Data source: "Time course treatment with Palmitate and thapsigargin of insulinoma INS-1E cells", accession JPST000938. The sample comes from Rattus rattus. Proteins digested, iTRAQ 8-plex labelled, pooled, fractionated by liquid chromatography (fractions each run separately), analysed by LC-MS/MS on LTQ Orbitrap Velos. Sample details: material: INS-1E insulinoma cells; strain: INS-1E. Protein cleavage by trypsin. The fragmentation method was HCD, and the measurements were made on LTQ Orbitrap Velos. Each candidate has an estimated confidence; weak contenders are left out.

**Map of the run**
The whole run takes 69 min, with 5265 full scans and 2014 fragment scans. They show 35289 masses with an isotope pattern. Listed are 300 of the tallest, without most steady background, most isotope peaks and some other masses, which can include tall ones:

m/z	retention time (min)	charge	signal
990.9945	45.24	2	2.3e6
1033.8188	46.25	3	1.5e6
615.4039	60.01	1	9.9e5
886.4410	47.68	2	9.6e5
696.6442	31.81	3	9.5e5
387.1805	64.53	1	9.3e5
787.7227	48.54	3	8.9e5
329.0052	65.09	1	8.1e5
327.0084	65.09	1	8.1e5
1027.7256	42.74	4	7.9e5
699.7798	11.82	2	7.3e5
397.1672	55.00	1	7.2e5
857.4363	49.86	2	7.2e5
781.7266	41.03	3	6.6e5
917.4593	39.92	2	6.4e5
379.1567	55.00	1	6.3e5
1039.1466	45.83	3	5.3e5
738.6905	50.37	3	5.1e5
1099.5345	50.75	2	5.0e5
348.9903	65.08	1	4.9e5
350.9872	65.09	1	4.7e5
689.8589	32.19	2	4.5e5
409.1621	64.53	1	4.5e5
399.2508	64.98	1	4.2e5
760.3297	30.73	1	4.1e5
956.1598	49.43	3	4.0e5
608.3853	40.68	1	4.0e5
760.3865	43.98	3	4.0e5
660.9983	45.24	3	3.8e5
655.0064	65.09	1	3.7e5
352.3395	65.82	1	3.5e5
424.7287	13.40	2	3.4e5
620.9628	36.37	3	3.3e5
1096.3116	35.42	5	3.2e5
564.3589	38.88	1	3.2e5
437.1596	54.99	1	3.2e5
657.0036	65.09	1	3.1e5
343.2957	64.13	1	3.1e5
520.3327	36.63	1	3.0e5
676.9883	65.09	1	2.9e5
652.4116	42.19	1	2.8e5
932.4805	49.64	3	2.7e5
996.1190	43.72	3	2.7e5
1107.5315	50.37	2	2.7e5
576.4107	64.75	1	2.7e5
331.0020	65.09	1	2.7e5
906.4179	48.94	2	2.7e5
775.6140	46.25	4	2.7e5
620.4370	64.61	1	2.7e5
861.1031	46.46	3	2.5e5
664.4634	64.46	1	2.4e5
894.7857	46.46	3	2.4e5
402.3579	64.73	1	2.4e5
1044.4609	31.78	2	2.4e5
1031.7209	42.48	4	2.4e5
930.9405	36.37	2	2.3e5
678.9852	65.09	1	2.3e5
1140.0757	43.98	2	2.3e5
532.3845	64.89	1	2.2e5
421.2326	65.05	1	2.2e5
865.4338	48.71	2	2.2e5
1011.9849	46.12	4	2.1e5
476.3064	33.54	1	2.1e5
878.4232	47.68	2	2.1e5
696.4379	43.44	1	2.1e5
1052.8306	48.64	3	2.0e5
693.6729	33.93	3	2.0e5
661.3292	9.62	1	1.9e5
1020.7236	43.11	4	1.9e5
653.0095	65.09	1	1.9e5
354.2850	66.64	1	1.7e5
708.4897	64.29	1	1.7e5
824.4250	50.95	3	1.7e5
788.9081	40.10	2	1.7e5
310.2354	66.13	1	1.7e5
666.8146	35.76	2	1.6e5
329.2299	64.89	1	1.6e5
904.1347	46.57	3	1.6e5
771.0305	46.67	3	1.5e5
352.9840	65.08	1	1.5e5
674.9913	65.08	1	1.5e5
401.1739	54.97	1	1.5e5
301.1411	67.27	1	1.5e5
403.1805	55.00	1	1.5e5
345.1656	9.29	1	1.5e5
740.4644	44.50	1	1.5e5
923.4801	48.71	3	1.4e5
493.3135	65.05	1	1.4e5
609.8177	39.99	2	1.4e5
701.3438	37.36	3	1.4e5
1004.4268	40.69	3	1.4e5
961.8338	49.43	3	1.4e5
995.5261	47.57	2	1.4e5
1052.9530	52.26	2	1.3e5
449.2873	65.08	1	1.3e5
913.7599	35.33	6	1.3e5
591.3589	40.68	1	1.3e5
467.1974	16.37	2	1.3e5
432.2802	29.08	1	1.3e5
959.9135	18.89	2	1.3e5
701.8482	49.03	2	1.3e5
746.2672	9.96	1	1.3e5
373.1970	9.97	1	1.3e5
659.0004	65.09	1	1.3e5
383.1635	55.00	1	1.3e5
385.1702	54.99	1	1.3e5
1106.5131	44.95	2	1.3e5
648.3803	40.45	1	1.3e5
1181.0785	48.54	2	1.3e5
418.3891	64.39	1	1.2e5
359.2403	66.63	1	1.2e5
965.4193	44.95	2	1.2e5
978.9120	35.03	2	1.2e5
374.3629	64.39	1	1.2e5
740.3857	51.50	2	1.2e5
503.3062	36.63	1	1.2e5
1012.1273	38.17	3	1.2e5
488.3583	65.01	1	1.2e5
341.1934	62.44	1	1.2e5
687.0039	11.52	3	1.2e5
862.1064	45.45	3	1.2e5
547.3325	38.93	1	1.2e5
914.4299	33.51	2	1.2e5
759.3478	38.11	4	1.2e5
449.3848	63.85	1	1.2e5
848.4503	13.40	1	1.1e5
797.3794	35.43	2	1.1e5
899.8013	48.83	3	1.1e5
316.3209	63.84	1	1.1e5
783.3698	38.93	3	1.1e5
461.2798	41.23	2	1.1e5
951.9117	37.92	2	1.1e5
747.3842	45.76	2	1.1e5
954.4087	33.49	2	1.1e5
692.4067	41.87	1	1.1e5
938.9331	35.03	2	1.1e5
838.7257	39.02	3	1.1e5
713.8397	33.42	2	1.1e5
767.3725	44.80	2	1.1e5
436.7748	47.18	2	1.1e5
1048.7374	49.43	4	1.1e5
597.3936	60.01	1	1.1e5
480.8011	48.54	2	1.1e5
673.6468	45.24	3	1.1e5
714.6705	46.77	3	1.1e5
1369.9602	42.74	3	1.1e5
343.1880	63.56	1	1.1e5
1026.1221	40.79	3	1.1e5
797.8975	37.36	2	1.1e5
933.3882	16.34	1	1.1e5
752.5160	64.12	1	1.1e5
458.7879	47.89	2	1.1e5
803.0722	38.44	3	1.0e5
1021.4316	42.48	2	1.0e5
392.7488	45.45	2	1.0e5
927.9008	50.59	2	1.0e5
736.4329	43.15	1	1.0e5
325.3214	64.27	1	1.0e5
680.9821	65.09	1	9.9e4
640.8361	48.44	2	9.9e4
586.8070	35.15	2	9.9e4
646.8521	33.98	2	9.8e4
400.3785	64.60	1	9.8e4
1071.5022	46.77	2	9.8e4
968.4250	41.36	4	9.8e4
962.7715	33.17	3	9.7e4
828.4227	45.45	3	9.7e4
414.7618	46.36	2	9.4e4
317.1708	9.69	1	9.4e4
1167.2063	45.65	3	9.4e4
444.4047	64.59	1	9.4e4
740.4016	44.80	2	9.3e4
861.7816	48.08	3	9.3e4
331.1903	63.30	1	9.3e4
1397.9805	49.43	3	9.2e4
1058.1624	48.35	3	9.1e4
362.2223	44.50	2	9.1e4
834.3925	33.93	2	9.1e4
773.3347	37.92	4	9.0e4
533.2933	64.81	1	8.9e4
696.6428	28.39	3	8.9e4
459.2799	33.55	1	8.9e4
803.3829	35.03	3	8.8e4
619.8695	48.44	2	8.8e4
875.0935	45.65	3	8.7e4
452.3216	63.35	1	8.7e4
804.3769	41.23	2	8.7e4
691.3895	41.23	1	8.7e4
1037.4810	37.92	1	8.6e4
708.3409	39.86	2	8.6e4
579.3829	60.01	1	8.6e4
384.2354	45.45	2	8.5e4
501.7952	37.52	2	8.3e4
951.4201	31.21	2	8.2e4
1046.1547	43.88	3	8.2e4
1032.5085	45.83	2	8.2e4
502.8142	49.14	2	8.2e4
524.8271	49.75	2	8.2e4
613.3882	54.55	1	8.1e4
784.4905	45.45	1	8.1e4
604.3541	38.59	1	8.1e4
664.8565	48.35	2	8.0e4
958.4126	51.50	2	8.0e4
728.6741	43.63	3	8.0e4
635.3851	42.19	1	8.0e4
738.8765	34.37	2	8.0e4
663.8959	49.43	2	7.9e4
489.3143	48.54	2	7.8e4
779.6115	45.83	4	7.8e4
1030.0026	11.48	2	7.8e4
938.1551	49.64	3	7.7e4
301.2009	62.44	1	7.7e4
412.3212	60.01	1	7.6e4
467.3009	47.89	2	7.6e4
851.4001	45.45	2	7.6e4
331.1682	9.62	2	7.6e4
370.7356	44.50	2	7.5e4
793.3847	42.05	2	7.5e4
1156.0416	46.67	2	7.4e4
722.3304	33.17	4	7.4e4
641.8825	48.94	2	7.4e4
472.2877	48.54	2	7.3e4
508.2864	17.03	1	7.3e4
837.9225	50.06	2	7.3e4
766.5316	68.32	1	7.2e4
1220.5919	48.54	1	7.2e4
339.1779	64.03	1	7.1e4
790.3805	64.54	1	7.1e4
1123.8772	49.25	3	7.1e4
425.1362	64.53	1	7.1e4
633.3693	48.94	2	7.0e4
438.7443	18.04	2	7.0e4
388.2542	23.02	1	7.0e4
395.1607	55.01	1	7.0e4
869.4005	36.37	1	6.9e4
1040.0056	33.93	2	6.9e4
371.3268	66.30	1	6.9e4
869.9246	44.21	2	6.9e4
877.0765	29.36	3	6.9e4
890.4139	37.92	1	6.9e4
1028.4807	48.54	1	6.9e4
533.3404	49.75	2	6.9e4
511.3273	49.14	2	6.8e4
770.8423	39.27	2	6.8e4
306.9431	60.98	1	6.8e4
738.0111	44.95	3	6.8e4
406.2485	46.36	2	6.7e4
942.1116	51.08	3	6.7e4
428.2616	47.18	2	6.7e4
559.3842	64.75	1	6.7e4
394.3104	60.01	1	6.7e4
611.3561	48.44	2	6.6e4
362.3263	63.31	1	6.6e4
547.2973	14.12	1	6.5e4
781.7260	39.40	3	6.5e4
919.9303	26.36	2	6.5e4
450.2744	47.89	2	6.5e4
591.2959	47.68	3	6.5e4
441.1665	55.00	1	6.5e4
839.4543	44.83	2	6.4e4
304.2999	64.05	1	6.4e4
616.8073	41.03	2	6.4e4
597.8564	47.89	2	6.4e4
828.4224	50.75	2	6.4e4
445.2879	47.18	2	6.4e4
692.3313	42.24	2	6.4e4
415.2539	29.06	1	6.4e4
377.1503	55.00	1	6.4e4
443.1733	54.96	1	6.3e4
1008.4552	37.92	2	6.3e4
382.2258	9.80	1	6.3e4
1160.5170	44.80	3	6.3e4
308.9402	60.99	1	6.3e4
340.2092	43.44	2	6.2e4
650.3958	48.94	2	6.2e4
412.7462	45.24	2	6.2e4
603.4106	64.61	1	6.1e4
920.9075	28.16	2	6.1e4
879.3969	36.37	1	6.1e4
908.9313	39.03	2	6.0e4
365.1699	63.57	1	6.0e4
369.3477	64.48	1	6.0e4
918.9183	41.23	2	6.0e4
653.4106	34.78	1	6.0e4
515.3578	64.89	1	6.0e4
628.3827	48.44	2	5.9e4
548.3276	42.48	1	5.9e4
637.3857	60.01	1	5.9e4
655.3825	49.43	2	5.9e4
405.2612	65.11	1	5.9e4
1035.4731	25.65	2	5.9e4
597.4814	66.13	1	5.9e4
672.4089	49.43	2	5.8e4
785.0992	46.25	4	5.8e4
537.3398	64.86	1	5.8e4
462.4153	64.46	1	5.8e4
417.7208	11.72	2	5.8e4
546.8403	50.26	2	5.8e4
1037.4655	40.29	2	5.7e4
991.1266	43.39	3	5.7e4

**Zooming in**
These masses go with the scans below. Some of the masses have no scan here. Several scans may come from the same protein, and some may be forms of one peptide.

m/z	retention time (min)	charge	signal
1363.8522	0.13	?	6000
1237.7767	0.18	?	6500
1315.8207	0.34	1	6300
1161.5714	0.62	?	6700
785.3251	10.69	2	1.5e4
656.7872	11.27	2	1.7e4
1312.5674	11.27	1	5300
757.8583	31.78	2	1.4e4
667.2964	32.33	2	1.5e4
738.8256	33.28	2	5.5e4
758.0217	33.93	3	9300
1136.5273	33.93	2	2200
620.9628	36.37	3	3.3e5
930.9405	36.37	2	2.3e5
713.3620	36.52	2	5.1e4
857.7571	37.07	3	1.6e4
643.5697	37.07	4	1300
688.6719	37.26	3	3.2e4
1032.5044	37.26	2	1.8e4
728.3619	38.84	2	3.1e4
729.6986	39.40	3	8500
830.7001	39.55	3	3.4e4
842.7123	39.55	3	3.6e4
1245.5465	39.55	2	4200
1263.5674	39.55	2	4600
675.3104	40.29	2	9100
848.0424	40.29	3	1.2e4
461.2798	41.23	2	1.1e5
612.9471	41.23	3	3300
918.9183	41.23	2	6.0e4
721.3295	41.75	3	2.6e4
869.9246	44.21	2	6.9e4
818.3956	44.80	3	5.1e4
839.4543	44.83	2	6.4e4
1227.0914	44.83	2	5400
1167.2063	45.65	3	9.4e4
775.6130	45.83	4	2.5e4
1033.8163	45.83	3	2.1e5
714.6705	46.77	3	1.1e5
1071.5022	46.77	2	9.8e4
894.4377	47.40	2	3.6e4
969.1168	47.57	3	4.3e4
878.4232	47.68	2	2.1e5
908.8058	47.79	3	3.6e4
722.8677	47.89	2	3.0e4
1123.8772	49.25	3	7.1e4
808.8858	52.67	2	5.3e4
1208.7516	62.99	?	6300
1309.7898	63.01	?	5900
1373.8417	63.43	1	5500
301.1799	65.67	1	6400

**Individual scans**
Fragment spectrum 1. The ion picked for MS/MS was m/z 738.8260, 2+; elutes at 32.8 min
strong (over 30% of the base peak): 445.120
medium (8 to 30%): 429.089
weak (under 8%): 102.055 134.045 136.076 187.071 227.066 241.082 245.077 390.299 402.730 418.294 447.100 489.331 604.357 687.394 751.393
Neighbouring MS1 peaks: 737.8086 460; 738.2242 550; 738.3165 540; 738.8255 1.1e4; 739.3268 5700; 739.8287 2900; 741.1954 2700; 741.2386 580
Peptide candidates:
1) [+304.2054]-LADM[+15.9949]YGGGEED, very high, 99%
Peaks accounted for:
* 102.055 = imm E
* 134.045 = y1
* 136.076 = imm Y
* 245.077 = y2-H2O
* 390.299 = a1
* 418.294 = b1
* 489.331 = b2
* 604.357 = b3
* 687.394 = b4-CH4SO
* 751.393 = b4

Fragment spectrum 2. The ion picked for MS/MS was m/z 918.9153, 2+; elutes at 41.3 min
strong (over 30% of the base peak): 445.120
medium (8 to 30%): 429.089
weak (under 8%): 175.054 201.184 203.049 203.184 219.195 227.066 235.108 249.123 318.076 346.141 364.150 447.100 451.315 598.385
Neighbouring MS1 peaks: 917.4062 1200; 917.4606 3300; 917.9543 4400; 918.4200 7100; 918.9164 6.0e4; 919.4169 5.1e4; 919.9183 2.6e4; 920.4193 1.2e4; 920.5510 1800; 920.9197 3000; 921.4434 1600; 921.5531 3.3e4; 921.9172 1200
Peptide candidates:
1) [+42.0106]-C[+57.0215]DFTEDQTAEFK[+304.2054], high, 90%
Peaks accounted for:
* 175.054 = a1
* 203.049 = b1
* 318.076 = b2
* 451.315 = y1
* 598.385 = y2

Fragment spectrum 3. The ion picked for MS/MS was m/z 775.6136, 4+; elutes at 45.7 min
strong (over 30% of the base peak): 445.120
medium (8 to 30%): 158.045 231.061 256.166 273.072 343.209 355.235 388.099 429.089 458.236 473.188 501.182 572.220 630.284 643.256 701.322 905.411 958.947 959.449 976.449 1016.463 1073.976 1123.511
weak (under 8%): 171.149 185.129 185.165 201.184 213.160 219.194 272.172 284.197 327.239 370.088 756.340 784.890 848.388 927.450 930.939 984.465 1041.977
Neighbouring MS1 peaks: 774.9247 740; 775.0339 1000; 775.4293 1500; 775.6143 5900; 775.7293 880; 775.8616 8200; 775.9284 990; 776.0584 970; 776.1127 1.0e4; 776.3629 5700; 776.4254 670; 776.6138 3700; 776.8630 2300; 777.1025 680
Peptide candidates:
1) [+42.0106]-DDDIAALVVDNGSGM[+15.9949]C[+57.0215]K[+304.2054]AGFAGDDAPR, very high, 99%
Peaks accounted for:
* 158.045 = b1
* 185.129 = internal-IA
* 185.165 = internal-LV-CO
* 213.160 = internal-LV
* 231.061 = internal-DD
* 256.166 = internal-IAA
* 272.172 = y2
* 273.072 = b2
* 284.197 = internal-ALV
* 343.209 = y3
* 355.235 = internal-AALV
* 370.088 = b3-H2O
* 388.099 = b3
* 458.236 = y4
* 473.188 = a4
* 501.182 = b4
* 572.220 = b5
* 630.284 = y6
* 643.256 = b6
* 701.322 = y7
* 756.340 = b7
* 784.890 = y12(2+)
* 848.388 = y8
* 905.411 = y9
* 958.947 = y16(2+)
* 959.449 = y16(2+) 13C
* 976.449 = y10

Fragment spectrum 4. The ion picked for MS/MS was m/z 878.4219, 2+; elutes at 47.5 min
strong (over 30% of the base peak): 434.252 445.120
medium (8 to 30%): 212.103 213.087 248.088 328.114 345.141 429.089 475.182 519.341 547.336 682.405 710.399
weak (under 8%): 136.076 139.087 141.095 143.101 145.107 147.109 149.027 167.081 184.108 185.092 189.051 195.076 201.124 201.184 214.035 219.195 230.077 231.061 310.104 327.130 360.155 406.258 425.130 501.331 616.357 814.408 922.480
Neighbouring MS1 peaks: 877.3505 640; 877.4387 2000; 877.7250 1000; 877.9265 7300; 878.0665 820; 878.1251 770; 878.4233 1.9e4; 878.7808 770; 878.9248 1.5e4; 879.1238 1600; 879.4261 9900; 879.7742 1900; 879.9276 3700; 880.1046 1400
Peptide candidates:
1) [+304.2054]-ELYPDFDLNPND, very high, 99%
Peaks accounted for:
* 136.076 = imm Y
* 184.108 = internal-NP-CO
* 185.092 = internal-PD-CO
* 212.103 = internal-NP
* 213.087 = internal-PD
* 230.077 = y2-H2O
* 231.061 = y2-NH3
* 248.088 = y2
* 327.130 = y3-H2O
* 328.114 = y3-NH3
* 345.141 = y3
* 360.155 = internal-PDF
* 406.258 = a1
* 434.252 = b1
* 475.182 = internal-PDFD
* 519.341 = a2
* 547.336 = b2
* 682.405 = a3
* 710.399 = b3
* 922.480 = b5

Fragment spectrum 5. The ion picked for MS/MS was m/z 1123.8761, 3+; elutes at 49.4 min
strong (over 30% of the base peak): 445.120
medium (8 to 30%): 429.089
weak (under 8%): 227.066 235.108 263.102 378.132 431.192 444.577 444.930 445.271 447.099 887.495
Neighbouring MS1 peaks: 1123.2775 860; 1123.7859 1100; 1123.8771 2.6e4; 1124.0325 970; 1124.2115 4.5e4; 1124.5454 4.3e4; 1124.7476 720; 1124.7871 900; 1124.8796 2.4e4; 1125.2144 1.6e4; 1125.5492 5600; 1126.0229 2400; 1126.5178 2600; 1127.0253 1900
Peptide candidates:
1) [+42.0106]-SDFDSNPFADPDLNNPFK[+304.2054]DPSVTQVTR, low, 60%
Peaks accounted for:
* 227.066 = b2-H2O
* 887.495 = y8

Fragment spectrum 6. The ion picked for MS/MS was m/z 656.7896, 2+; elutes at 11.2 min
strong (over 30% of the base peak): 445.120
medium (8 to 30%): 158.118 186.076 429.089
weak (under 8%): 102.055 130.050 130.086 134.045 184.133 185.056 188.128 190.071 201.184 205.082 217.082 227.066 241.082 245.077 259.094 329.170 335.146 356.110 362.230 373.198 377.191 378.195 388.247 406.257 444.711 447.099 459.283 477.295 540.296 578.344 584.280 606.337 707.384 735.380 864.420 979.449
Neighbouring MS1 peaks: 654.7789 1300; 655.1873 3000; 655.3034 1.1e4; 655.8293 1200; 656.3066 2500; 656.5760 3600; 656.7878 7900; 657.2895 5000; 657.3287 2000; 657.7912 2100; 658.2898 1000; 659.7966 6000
Peptide candidates:
1) [+304.2054]-TAEEEDEAD, very high, 99%
Peaks accounted for:
* 102.055 = imm E
* 134.045 = y1
* 205.082 = y2
* 406.257 = b1
* 459.283 = b2-H2O
* 477.295 = b2
* 578.344 = a3
* 606.337 = b3
* 707.384 = a4
* 735.380 = b4
* 864.420 = b5
* 979.449 = b6

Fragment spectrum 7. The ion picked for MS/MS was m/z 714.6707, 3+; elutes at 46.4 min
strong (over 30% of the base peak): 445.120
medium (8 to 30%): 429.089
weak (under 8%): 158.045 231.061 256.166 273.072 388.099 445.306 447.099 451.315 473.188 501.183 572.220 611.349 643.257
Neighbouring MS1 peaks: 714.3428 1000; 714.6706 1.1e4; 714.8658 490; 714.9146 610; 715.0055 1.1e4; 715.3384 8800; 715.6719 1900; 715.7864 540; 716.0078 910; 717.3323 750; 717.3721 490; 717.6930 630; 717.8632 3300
Compared with scan 3, this peptide measures about 957.44 Da lighter. Shared peaks include that scan's b1, b2, b3, b4, b5 and b6.
Peptide candidates:
1) [+42.0106]-DDDIAALVVDNGSGM[+15.9949]C[+57.0215]K[+304.2054], high, 90%
Peaks accounted for:
* 158.045 = b1
* 273.072 = b2
* 388.099 = b3
* 451.315 = y1
* 473.188 = a4
* 501.183 = b4
* 572.220 = b5
* 611.349 = y2
* 643.257 = b6

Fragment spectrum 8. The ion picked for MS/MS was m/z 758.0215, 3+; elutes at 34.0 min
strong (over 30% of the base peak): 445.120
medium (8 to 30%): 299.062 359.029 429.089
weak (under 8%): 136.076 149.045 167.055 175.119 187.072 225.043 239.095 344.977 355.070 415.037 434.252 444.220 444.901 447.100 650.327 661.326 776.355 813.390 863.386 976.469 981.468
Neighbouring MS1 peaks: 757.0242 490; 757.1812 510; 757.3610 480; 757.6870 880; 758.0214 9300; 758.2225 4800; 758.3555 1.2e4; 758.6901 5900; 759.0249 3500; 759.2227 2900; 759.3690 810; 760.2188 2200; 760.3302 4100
Peptide candidates:
1) [+304.2054]-ETDYPAGEELSDSGQVDR, high, 90%
Peaks accounted for:
* 136.076 = imm Y
* 175.119 = y1
* 434.252 = b1
* 650.327 = b3
* 661.326 = y6
* 776.355 = y7
* 813.390 = b4
* 863.386 = y8
* 976.469 = y9
* 981.468 = b6

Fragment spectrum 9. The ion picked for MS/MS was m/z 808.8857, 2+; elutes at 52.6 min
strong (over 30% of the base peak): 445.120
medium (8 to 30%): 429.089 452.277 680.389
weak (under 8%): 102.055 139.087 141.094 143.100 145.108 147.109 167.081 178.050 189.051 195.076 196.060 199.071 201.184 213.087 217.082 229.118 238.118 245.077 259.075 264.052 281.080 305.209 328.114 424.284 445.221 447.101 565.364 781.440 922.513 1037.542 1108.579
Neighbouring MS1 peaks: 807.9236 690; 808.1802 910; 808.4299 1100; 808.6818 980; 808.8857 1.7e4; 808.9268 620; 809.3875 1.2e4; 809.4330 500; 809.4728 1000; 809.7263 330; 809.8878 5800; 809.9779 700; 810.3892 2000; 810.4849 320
Peptide candidates:
1) [+304.2054]-FLDELDAVEM[+15.9949]D, very high, 99%
Peaks accounted for:
* 102.055 = imm E
* 217.082 = y2-CH4SO
* 281.080 = y2
* 305.209 = whole tag
* 424.284 = a1
* 452.277 = b1
* 565.364 = b2
* 680.389 = b3
* 922.513 = b5
* 1037.542 = b6
* 1108.579 = b7

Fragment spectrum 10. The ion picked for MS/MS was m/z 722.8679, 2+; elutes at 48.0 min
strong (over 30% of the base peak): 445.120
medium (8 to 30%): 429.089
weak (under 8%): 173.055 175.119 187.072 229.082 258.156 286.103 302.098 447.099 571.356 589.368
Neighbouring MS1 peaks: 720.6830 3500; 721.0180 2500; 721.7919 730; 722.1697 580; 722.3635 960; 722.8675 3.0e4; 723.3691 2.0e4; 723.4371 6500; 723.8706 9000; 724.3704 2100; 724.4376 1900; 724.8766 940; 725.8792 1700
Peptide candidates:
1) [+42.0106]-ADGELNVDSLITR, high, 90%
Peaks accounted for:
* 175.119 = y1
* 229.082 = b2
* 258.156 = y2-H2O
* 286.103 = b3
* 571.356 = y5-H2O
* 589.368 = y5

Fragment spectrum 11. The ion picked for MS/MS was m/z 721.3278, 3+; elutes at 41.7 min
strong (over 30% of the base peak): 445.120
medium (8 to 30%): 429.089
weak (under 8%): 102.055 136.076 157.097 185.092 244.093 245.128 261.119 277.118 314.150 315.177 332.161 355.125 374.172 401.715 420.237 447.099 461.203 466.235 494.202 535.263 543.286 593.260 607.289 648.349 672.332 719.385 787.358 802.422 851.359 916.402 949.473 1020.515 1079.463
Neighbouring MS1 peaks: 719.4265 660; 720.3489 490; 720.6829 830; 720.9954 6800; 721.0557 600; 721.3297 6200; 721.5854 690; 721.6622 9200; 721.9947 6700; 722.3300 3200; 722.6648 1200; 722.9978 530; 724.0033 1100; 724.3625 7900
Peptide candidates:
1) [+304.2054]-TVC[+57.0215]VEM[+15.9949]GDVESPFENQ picked at isotope +1, low, 50%
2) [+304.2054]-TVC[+57.0215]VEMGDVESP[+15.9949]FENQ picked at isotope +1, very low, 10%
The doubt is over which residue is modified.
Fragments explained for the leading candidate:
* 102.055 = imm E
* 244.093 = y2-NH3
* 261.119 = y2

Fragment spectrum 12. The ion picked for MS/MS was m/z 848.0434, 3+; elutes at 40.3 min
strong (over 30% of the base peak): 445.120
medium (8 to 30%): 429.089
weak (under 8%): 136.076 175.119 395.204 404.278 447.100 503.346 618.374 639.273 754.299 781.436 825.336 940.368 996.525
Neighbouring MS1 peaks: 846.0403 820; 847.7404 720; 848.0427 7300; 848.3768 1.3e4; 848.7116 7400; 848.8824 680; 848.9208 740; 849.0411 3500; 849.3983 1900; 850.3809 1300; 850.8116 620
Peptide candidates:
1) [+304.2054]-VVDYSQFQESDDADEDYGR, very high, 99%
Peaks accounted for:
* 136.076 = imm Y
* 175.119 = y1
* 395.204 = y3
* 404.278 = b1
* 503.346 = b2
* 618.374 = b3
* 639.273 = y5
* 754.299 = y6
* 781.436 = b4
* 825.336 = y7
* 940.368 = y8
* 996.525 = b6

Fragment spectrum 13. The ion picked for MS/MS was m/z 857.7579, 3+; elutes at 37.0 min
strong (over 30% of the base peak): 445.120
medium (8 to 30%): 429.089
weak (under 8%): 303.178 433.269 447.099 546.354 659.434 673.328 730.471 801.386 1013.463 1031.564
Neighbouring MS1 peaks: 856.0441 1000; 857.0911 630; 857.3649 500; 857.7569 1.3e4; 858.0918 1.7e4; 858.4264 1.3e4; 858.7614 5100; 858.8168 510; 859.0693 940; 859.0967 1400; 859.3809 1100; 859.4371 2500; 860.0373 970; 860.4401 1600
Peptide candidates:
1) [+304.2054]-QILAADDVGDAGQPDGAGPTDQR, high, 90%
Peaks accounted for:
* 303.178 = y2
* 433.269 = b1
* 546.354 = b2
* 659.434 = b3
* 673.328 = y6
* 730.471 = b4
* 801.386 = y8
* 1013.463 = y10
* 1031.564 = b7

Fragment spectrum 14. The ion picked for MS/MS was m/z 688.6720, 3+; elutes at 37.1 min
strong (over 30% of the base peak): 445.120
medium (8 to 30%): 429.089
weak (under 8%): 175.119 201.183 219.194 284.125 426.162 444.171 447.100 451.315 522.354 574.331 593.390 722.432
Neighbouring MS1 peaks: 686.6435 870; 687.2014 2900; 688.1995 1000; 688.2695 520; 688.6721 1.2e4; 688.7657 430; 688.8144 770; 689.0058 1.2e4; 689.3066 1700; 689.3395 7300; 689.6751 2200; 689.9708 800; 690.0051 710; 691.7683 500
Peptide candidates:
1) [+42.0106]-AENSLSDGGPADSVEAAK[+304.2054], high, 90%
Peaks accounted for:
* 426.162 = b4-H2O
* 444.171 = b4
* 451.315 = y1
* 522.354 = y2
* 593.390 = y3
* 722.432 = y4

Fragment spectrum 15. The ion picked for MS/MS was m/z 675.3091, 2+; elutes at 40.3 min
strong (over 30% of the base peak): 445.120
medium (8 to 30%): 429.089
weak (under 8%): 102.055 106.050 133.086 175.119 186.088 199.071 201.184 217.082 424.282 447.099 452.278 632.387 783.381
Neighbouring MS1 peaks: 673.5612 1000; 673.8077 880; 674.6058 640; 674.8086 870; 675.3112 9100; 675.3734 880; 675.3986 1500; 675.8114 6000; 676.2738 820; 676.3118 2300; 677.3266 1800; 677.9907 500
Peptide candidates:
1) [+304.2054]-FSEDFGQES, high, 90%
Peaks accounted for:
* 102.055 = imm E
* 106.050 = y1
* 217.082 = y2-H2O
* 424.282 = a1
* 452.278 = b1
* 783.381 = b4

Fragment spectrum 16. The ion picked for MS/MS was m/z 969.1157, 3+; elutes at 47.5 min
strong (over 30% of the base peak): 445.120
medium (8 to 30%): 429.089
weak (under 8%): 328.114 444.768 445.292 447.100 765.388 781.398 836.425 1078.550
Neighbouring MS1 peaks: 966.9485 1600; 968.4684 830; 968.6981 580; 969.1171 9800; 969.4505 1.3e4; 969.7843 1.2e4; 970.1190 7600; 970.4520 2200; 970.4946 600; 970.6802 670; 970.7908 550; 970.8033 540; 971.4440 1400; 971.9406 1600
Peptide candidates:
1) [+304.2054]-EEFASTC[+57.0215]PDDEEIELAYEQVAR, low, 60%
Peaks accounted for:
* 765.388 = y6
* 781.398 = b4
* 836.425 = y7
* 1078.550 = y9

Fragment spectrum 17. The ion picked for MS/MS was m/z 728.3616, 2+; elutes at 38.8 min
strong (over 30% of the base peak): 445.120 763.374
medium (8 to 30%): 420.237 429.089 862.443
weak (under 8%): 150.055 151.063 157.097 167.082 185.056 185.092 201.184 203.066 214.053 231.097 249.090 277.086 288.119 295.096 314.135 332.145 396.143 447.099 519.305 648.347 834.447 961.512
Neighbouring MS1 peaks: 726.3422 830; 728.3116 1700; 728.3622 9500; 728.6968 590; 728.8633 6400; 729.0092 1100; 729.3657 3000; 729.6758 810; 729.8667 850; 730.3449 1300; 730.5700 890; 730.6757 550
Peptide candidates:
1) [+304.2054]-DVEDVVVTM[+15.9949]E, very high, 99%
Peaks accounted for:
* 231.097 = y2-CH4SO
* 277.086 = y2-H2O
* 295.096 = y2
* 332.145 = y3-CH4SO
* 396.143 = y3
* 420.237 = b1
* 519.305 = b2
* 648.347 = b3
* 763.374 = b4
* 834.447 = a5
* 862.443 = b5
* 961.512 = b6

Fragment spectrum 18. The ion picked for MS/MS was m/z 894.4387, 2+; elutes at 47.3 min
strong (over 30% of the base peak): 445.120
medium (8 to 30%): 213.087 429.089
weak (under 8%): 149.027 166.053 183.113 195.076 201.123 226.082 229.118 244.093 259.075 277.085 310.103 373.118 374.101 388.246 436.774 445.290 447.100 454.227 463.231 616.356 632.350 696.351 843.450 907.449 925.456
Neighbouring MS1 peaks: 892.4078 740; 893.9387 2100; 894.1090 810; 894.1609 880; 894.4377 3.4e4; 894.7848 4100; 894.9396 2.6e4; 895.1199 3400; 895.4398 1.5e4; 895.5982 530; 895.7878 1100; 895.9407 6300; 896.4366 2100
Peptide candidates:
1) [+304.2054]-M[+31.9898]LDQTLLDLNEM[+15.9949], low, 40%
Peaks accounted for:
* 166.053 = y1
* 277.085 = y2-H2O
* 696.351 = b3
* 907.449 = b5-H2O
* 925.456 = b5

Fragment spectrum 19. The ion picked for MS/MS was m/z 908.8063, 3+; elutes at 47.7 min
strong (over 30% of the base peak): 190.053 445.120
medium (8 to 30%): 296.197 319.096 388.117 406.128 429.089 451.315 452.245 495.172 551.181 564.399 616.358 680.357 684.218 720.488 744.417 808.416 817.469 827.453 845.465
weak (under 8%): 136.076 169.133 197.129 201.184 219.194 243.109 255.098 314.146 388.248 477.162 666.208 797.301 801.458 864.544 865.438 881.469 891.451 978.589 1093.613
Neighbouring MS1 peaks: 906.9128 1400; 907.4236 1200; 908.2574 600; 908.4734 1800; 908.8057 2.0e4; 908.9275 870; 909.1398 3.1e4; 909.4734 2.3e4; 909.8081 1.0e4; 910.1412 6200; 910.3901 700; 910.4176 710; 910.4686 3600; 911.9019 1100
Peptide candidates:
1) [+42.0106]-M[+15.9949]ESYDIIANQPVVIDNGSGVIK[+304.2054], very high, 99%
Peaks accounted for:
* 136.076 = imm Y
* 190.053 = b1
* 255.098 = b2-CH4SO
* 296.197 = internal-PVV
* 314.146 = internal-ANQ
* 319.096 = b2
* 388.117 = b3-H2O
* 406.128 = b3
* 451.315 = y1
* 495.172 = internal-ESYD
* 551.181 = b4-H2O
* 564.399 = y2
* 666.208 = b5-H2O
* 684.218 = b5
* 720.488 = y4
* 797.301 = b6
* 864.544 = y6
* 978.589 = y7
* 1093.613 = y8

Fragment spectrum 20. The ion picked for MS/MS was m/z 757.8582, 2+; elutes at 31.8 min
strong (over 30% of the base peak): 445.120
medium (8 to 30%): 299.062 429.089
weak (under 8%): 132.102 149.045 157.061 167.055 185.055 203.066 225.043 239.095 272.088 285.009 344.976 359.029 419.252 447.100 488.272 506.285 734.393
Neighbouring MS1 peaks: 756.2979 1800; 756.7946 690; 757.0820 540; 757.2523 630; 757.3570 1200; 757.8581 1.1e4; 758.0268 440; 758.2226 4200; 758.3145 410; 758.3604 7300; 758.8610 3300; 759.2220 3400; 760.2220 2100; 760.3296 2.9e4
Peptide candidates:
1) [+304.2054]-NSLDSSDSDSAL, high, 90%
Peaks accounted for:
* 132.102 = y1
* 419.252 = b1
* 488.272 = b2-H2O
* 506.285 = b2
* 734.393 = b4

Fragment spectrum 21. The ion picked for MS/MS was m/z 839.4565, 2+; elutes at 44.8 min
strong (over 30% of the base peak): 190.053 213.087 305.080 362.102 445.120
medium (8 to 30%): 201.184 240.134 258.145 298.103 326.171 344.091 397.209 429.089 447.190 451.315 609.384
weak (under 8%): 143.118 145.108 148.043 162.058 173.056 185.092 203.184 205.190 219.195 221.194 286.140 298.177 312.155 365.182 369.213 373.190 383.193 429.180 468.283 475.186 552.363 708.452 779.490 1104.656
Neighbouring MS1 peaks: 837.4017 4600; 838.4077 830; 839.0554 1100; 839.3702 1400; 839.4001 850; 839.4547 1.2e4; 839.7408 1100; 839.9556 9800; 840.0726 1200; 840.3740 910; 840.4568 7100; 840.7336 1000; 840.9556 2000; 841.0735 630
Peptide candidates:
1) [+42.0106]-M[+15.9949]DGIVPDIAVGTK[+304.2054], very high, 99%
Peaks accounted for:
* 162.058 = a1
* 173.056 = internal-DG
* 185.092 = internal-PD-CO
* 190.053 = b1
* 213.087 = internal-PD
* 240.134 = internal-VGT-H2O
* 258.145 = internal-VGT
* 286.140 = internal-DGI
* 298.103 = b3-CH4SO
* 305.080 = b2
* 312.155 = internal-VPD
* 326.171 = internal-PDI
* 344.091 = b3-H2O
* 362.102 = b3
* 397.209 = internal-PDIA
* 447.190 = a4
* 451.315 = y1
* 475.186 = b4
* 552.363 = y2
* 609.384 = y3
* 708.452 = y4
* 779.490 = y5
* 1104.656 = y8

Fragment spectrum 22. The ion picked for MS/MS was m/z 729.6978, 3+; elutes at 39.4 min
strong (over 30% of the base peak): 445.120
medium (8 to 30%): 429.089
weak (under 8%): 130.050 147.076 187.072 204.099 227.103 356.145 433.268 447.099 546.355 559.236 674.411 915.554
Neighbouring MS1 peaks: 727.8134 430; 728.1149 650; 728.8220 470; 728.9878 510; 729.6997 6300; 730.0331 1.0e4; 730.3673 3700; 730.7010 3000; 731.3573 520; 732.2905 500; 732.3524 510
Peptide candidates:
1) [+304.2054]-QLQIQIDNQNEPEEGQ, high, 90%
Peaks accounted for:
* 130.050 = y1-NH3
* 147.076 = y1
* 187.072 = y2-NH3
* 204.099 = y2
* 433.268 = b1
* 546.355 = b2
* 559.236 = y5
* 674.411 = b3
* 915.554 = b5

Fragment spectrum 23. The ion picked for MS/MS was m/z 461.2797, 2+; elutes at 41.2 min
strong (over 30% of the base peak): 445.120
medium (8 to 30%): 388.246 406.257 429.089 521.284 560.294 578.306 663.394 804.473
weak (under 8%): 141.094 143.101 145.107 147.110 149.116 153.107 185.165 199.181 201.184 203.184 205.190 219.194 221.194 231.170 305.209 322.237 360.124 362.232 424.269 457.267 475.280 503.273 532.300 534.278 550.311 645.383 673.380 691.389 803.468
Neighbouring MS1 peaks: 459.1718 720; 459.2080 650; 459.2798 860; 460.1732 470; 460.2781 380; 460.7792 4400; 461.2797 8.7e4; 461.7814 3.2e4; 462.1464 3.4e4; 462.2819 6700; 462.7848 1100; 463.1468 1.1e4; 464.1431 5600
Peptide candidates: unknown

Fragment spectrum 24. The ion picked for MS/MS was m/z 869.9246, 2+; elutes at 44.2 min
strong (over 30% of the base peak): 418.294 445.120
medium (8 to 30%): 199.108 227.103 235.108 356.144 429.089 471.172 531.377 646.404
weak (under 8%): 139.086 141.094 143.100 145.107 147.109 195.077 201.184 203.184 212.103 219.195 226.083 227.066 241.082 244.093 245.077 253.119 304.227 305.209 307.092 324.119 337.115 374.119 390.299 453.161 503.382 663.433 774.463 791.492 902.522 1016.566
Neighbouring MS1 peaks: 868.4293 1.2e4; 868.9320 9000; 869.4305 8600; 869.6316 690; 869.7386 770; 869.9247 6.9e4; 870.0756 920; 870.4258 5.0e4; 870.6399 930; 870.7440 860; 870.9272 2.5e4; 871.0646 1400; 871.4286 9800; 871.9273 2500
Peptide candidates:
1) [+304.2054]-LLDQQNPEEDFS, high, 95%
Peaks accounted for:
* 235.108 = y2-H2O
* 253.119 = y2
* 305.209 = whole tag
* 356.144 = internal-PEE
* 374.119 = internal-EED
* 390.299 = a1
* 418.294 = b1
* 471.172 = internal-PEED
* 503.382 = a2
* 531.377 = b2
* 646.404 = b3
* 774.463 = b4
* 902.522 = b5
* 1016.566 = b6

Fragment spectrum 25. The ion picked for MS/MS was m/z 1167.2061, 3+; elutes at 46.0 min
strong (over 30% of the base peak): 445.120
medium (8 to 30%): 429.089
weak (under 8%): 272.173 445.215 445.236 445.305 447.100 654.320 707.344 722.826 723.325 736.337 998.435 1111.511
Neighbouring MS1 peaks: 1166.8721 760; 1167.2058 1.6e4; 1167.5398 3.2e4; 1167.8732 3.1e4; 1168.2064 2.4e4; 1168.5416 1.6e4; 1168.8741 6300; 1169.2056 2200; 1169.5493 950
Peptide candidates:
1) [+304.2054]-DNSDFDLLTVSETANEPPQDEGNSFNSPR, low, 60%
Peaks accounted for:
* 272.173 = y2
* 707.344 = y6
* 722.826 = y13(2+)
* 723.325 = y13(2+) 13C
* 736.337 = b4
* 998.435 = b6
* 1111.511 = b7

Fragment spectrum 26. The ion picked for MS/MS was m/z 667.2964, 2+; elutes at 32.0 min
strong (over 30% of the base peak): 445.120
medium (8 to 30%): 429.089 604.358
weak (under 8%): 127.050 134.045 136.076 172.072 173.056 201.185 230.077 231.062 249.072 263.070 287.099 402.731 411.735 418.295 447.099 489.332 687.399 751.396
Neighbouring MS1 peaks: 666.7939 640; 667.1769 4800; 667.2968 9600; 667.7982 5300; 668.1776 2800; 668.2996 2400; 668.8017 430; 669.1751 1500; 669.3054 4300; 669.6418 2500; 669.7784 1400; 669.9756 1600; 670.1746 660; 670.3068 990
Peptide candidates:
1) [+304.2054]-LADM[+15.9949]YGGGDD, very high, 99%
Peaks accounted for:
* 134.045 = y1
* 136.076 = imm Y
* 231.062 = y2-H2O
* 249.072 = y2
* 418.295 = b1
* 489.332 = b2
* 604.358 = b3
* 687.399 = b4-CH4SO
* 751.396 = b4

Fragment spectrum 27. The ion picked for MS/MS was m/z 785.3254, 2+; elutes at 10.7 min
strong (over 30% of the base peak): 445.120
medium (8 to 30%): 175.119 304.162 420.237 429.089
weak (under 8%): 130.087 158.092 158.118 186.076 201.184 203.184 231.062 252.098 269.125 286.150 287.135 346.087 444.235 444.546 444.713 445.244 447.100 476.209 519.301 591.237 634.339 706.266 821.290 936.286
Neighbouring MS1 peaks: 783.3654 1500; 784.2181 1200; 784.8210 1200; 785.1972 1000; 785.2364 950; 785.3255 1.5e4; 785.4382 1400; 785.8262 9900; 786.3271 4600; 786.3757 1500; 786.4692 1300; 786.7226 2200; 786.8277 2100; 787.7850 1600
Peptide candidates:
1) [+304.2054]-DVDDDDDGDER, very high, 99%
Peaks accounted for:
* 158.092 = y1-NH3
* 175.119 = y1
* 286.150 = y2-H2O
* 287.135 = y2-NH3
* 304.162 = y2
* 346.087 = internal-DDD
* 420.237 = b1
* 476.209 = y4
* 519.301 = b2
* 591.237 = y5
* 634.339 = b3
* 706.266 = y6
* 821.290 = y7

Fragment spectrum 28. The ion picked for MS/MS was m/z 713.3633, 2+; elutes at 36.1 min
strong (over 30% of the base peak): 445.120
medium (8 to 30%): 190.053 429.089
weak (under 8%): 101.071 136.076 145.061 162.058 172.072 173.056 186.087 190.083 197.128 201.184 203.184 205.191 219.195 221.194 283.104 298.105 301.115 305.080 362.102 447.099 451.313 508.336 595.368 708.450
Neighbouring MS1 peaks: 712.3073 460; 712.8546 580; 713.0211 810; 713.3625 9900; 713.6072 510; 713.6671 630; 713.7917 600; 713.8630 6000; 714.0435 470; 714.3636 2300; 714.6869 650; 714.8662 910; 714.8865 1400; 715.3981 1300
Peptide candidates:
1) [+42.0106]-M[+15.9949]DAASPTATAK[+304.2054], moderate, 70%
Peaks accounted for:
* 162.058 = a1
* 190.053 = b1
* 305.080 = b2
* 451.313 = y1

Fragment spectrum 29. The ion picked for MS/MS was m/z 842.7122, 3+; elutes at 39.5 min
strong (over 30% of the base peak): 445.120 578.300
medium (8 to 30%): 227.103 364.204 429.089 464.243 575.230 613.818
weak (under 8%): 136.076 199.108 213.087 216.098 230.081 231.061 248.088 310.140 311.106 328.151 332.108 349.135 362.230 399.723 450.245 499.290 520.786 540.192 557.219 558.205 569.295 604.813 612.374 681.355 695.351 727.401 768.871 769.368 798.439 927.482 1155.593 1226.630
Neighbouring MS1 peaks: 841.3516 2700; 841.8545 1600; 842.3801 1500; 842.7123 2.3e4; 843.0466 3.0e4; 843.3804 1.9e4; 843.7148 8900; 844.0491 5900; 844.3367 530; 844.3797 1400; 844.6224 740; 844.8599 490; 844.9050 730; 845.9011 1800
Peptide candidates:
1) [+304.2054]-GHLDAELDAYM[+15.9949]AQTDPETND, very high, 99%
Peaks accounted for:
* 136.076 = imm Y
* 199.108 = internal-PE-CO
* 213.087 = internal-DP
* 216.098 = internal-TN
* 227.103 = internal-PE
* 230.081 = y2-H2O
* 231.061 = y2-NH3
* 248.088 = y2
* 310.140 = internal-PET-H2O
* 311.106 = internal-YM[+15.9949]
* 328.151 = internal-PET
* 332.108 = y3-NH3
* 349.135 = y3
* 362.230 = b1
* 364.204 = b4(2+)
* 399.723 = b5(2+)
* 464.243 = b6(2+)
* 499.290 = b2
* 520.786 = b7(2+)
* 557.219 = y5-H2O
* 558.205 = y5-NH3
* 569.295 = b8-H2O(2+)
* 575.230 = y5
* 578.300 = b8(2+)
* 604.813 = b9-H2O(2+)
* 612.374 = b3
* 613.818 = b9(2+)
* 695.351 = b10(2+)
* 727.401 = b4
* 768.871 = b11(2+)
* 769.368 = b11(2+) 13C
* 798.439 = b5
* 927.482 = b6
* 1155.593 = b8
* 1226.630 = b9

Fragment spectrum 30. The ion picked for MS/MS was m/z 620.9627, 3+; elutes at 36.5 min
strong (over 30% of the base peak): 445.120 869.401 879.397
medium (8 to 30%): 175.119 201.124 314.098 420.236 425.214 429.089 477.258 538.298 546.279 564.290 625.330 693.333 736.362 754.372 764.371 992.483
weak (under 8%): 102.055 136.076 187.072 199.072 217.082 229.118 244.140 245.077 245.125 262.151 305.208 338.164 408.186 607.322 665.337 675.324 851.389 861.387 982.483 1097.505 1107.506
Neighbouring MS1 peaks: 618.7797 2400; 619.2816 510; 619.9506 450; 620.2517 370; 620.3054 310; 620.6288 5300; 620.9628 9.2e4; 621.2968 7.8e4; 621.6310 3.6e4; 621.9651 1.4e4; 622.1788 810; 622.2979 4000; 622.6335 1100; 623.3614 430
Peptide candidates:
1) [+304.2054]-N[+0.9840]GSEADIDESLYSR, very high, 99%
Peaks accounted for:
* 102.055 = imm E
* 136.076 = imm Y
* 175.119 = y1
* 187.072 = internal-AD
* 199.072 = internal-SE-H2O
* 201.124 = internal-SL
* 217.082 = internal-SE
* 229.118 = internal-DI
* 244.140 = y2-H2O
* 245.077 = internal-DE
* 245.125 = y2-NH3
* 262.151 = y2
* 305.208 = whole tag
* 408.186 = y3-NH3
* 420.236 = b1
* 425.214 = y3
* 477.258 = b2
* 538.298 = y4
* 546.279 = b3-H2O
* 564.290 = b3
* 607.322 = y5-H2O
* 625.330 = y5
* 665.337 = a4
* 675.324 = b4-H2O
* 693.333 = b4
* 736.362 = y6-H2O
* 754.372 = y6
* 764.371 = b5
* 851.389 = y7-H2O
* 861.387 = b6-H2O
* 869.401 = y7
* 879.397 = b6
* 982.483 = y8
* 992.483 = b7
* 1097.505 = y9
* 1107.506 = b8

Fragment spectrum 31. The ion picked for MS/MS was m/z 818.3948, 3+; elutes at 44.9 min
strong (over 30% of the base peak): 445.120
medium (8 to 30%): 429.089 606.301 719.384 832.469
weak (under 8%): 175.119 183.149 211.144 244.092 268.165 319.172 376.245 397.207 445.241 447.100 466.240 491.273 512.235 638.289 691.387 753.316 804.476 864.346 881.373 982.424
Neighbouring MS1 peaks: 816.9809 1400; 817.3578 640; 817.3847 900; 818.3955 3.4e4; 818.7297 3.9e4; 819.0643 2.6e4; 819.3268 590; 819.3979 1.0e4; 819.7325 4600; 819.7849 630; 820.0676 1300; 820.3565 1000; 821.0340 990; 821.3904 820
Peptide candidates:
1) [+304.2054]-ADDLLPLGEDQTQDGDFGSR, very high, 99%
Peaks accounted for:
* 175.119 = y1
* 268.165 = internal-PLG
* 319.172 = y3
* 376.245 = b1
* 397.207 = internal-PLGE
* 466.240 = y4
* 491.273 = b2
* 512.235 = internal-PLGED
* 606.301 = b3
* 638.289 = y6
* 691.387 = a4
* 719.384 = b4
* 753.316 = y7
* 804.476 = a5
* 832.469 = b5
* 864.346 = y8-NH3
* 881.373 = y8
* 982.424 = y9

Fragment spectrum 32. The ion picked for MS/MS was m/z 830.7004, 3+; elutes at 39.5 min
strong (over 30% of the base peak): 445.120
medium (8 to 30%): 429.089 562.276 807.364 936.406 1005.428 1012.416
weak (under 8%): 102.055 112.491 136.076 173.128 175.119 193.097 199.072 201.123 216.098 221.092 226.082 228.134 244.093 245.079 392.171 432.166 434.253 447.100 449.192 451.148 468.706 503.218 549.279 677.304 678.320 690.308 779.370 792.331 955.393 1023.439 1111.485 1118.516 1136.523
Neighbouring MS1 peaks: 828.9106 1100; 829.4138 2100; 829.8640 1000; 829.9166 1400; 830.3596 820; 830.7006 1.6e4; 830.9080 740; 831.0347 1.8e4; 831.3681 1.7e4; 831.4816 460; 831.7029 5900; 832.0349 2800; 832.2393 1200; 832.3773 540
Peptide candidates:
1) [+304.2054]-EDEEESLNEVGYDDIGGC[+57.0215]R, very high, 99%
Peaks accounted for:
* 102.055 = imm E
* 136.076 = imm Y
* 173.128 = internal-SL-CO
* 175.119 = y1
* 193.097 = internal-GY-CO
* 201.123 = internal-SL
* 216.098 = internal-NE-CO
* 221.092 = internal-GY
* 226.082 = internal-NE-H2O
* 228.134 = internal-LN
* 244.093 = internal-NE
* 245.079 = internal-DE
* 392.171 = y3
* 432.166 = y4-NH3
* 434.253 = b1
* 449.192 = y4
* 451.148 = internal-GYDD
* 549.279 = b2
* 562.276 = y5
* 677.304 = y6
* 678.320 = b3
* 779.370 = a4
* 792.331 = y7
* 807.364 = b4
* 936.406 = b5
* 955.393 = y8
* 1005.428 = b6-H2O
* 1012.416 = y9
* 1023.439 = b6
* 1111.485 = y10
* 1118.516 = b7-H2O
* 1136.523 = b7

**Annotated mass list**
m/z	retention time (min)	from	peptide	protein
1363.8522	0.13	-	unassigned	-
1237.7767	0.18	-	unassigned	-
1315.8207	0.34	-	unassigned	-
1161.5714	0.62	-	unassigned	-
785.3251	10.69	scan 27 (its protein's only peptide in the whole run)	[+304.2054]-DVDDDDDGDER	Abcf1 (rests on one peptide)
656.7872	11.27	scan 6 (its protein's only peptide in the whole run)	[+304.2054]-TAEEEDEAD	Ptms (rests on one peptide)
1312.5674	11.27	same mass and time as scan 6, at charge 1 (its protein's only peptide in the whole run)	[+304.2054]-TAEEEDEAD	Ptms (rests on one peptide)
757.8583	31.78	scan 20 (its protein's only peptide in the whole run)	[+304.2054]-NSLDSSDSDSAL	Ag2 (rests on one peptide)
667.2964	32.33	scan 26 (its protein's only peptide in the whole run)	[+304.2054]-LADM[+15.9949]YGGGDD	Cdh2 (rests on one peptide)
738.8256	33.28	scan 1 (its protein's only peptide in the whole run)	[+304.2054]-LADM[+15.9949]YGGGEED	Cdh1 (rests on one peptide)
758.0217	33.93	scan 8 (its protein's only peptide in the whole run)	[+304.2054]-ETDYPAGEELSDSGQVDR	Spag9 (rests on one peptide)
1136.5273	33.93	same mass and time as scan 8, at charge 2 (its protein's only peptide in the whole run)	[+304.2054]-ETDYPAGEELSDSGQVDR	Spag9 (rests on one peptide)
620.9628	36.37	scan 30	[+304.2054]-N[+0.9840]GSEADIDESLYSR	Uba1
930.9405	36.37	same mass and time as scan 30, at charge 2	[+304.2054]-N[+0.9840]GSEADIDESLYSR	Uba1
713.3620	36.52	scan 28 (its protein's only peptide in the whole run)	[+42.0106]-M[+15.9949]DAASPTATAK[+304.2054] (uncertain)	Rgs19, if the peptide is right (rests on one peptide)
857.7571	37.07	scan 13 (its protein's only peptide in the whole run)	[+304.2054]-QILAADDVGDAGQPDGAGPTDQR	Zbtb7a (rests on one peptide)
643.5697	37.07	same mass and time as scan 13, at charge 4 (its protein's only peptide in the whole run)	[+304.2054]-QILAADDVGDAGQPDGAGPTDQR	Zbtb7a (rests on one peptide)
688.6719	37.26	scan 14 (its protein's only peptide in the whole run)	[+42.0106]-AENSLSDGGPADSVEAAK[+304.2054]	Nap1l4 (rests on one peptide)
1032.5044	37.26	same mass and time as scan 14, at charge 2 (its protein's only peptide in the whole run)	[+42.0106]-AENSLSDGGPADSVEAAK[+304.2054]	Nap1l4 (rests on one peptide)
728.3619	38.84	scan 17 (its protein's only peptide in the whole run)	[+304.2054]-DVEDVVVTM[+15.9949]E	Bysl (rests on one peptide)
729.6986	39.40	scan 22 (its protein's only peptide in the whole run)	[+304.2054]-QLQIQIDNQNEPEEGQ	Gprasp2 (rests on one peptide)
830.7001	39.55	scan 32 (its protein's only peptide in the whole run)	[+304.2054]-EDEEESLNEVGYDDIGGC[+57.0215]R	Vcp (rests on one peptide)
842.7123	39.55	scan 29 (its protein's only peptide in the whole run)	[+304.2054]-GHLDAELDAYM[+15.9949]AQTDPETND	Chtop (rests on one peptide)
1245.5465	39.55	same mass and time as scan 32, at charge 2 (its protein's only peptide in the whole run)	[+304.2054]-EDEEESLNEVGYDDIGGC[+57.0215]R	Vcp (rests on one peptide)
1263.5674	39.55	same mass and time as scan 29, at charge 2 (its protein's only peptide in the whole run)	[+304.2054]-GHLDAELDAYM[+15.9949]AQTDPETND	Chtop (rests on one peptide)
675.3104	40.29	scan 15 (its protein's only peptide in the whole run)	[+304.2054]-FSEDFGQES	Vps4a (rests on one peptide)
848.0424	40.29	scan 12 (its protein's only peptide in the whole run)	[+304.2054]-VVDYSQFQESDDADEDYGR	Nucks1 (rests on one peptide)
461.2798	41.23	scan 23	unassigned	-
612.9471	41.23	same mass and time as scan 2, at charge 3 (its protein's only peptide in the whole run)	[+42.0106]-C[+57.0215]DFTEDQTAEFK[+304.2054]	Myosin light polypeptide 6 (A6KSE2) (rests on one peptide)
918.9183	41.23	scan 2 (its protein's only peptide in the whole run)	[+42.0106]-C[+57.0215]DFTEDQTAEFK[+304.2054]	Myosin light polypeptide 6 (A6KSE2) (rests on one peptide)
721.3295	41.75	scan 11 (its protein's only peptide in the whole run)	[+304.2054]-TVC[+57.0215]VEM[+15.9949]GDVESPFENQ picked at isotope +1 (uncertain)	Aldh9a1, if the peptide is right (rests on one peptide)
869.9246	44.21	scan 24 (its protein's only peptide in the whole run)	[+304.2054]-LLDQQNPEEDFS	Crk (rests on one peptide)
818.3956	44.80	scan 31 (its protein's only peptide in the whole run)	[+304.2054]-ADDLLPLGEDQTQDGDFGSR	Sart1 (rests on one peptide)
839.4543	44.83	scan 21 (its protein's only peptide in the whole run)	[+42.0106]-M[+15.9949]DGIVPDIAVGTK[+304.2054]	Ptbp1 (rests on one peptide)
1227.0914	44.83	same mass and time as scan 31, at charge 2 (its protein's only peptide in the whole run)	[+304.2054]-ADDLLPLGEDQTQDGDFGSR	Sart1 (rests on one peptide)
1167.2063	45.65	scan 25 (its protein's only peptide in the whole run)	[+304.2054]-DNSDFDLLTVSETANEPPQDEGNSFNSPR (uncertain)	Eif3d, if the peptide is right (rests on one peptide)
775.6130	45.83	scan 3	[+42.0106]-DDDIAALVVDNGSGM[+15.9949]C[+57.0215]K[+304.2054]AGFAGDDAPR	Actb
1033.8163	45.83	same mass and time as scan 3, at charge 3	[+42.0106]-DDDIAALVVDNGSGM[+15.9949]C[+57.0215]K[+304.2054]AGFAGDDAPR	Actb
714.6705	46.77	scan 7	[+42.0106]-DDDIAALVVDNGSGM[+15.9949]C[+57.0215]K[+304.2054]	Actb
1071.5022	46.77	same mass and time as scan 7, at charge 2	[+42.0106]-DDDIAALVVDNGSGM[+15.9949]C[+57.0215]K[+304.2054]	Actb
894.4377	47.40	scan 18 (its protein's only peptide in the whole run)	[+304.2054]-M[+31.9898]LDQTLLDLNEM[+15.9949] (only a guess)	Tpm3, if the peptide is right (rests on one peptide)
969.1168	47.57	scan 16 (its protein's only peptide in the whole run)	[+304.2054]-EEFASTC[+57.0215]PDDEEIELAYEQVAR (uncertain)	Clic1, if the peptide is right (rests on one peptide)
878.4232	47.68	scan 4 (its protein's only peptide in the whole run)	[+304.2054]-ELYPDFDLNPND	Swi5 (rests on one peptide)
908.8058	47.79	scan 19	[+42.0106]-M[+15.9949]ESYDIIANQPVVIDNGSGVIK[+304.2054]	a variant or close relative of Actr1a
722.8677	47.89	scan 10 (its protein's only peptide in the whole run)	[+42.0106]-ADGELNVDSLITR	Ppp1cb (rests on one peptide)
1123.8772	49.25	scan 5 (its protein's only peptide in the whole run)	[+42.0106]-SDFDSNPFADPDLNNPFK[+304.2054]DPSVTQVTR (uncertain)	Scamp1, if the peptide is right (rests on one peptide)
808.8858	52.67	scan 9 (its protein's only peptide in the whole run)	[+304.2054]-FLDELDAVEM[+15.9949]D	Polr1c (rests on one peptide)
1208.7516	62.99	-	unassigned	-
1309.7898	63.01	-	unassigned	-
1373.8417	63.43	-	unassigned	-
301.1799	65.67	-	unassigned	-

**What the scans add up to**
- Scans 3 and 7: 2 peptides of Actin, cytoplasmic 1 (Actb, P60711, Rattus norvegicus). These scans cover residues 2-28 of its 375 residues.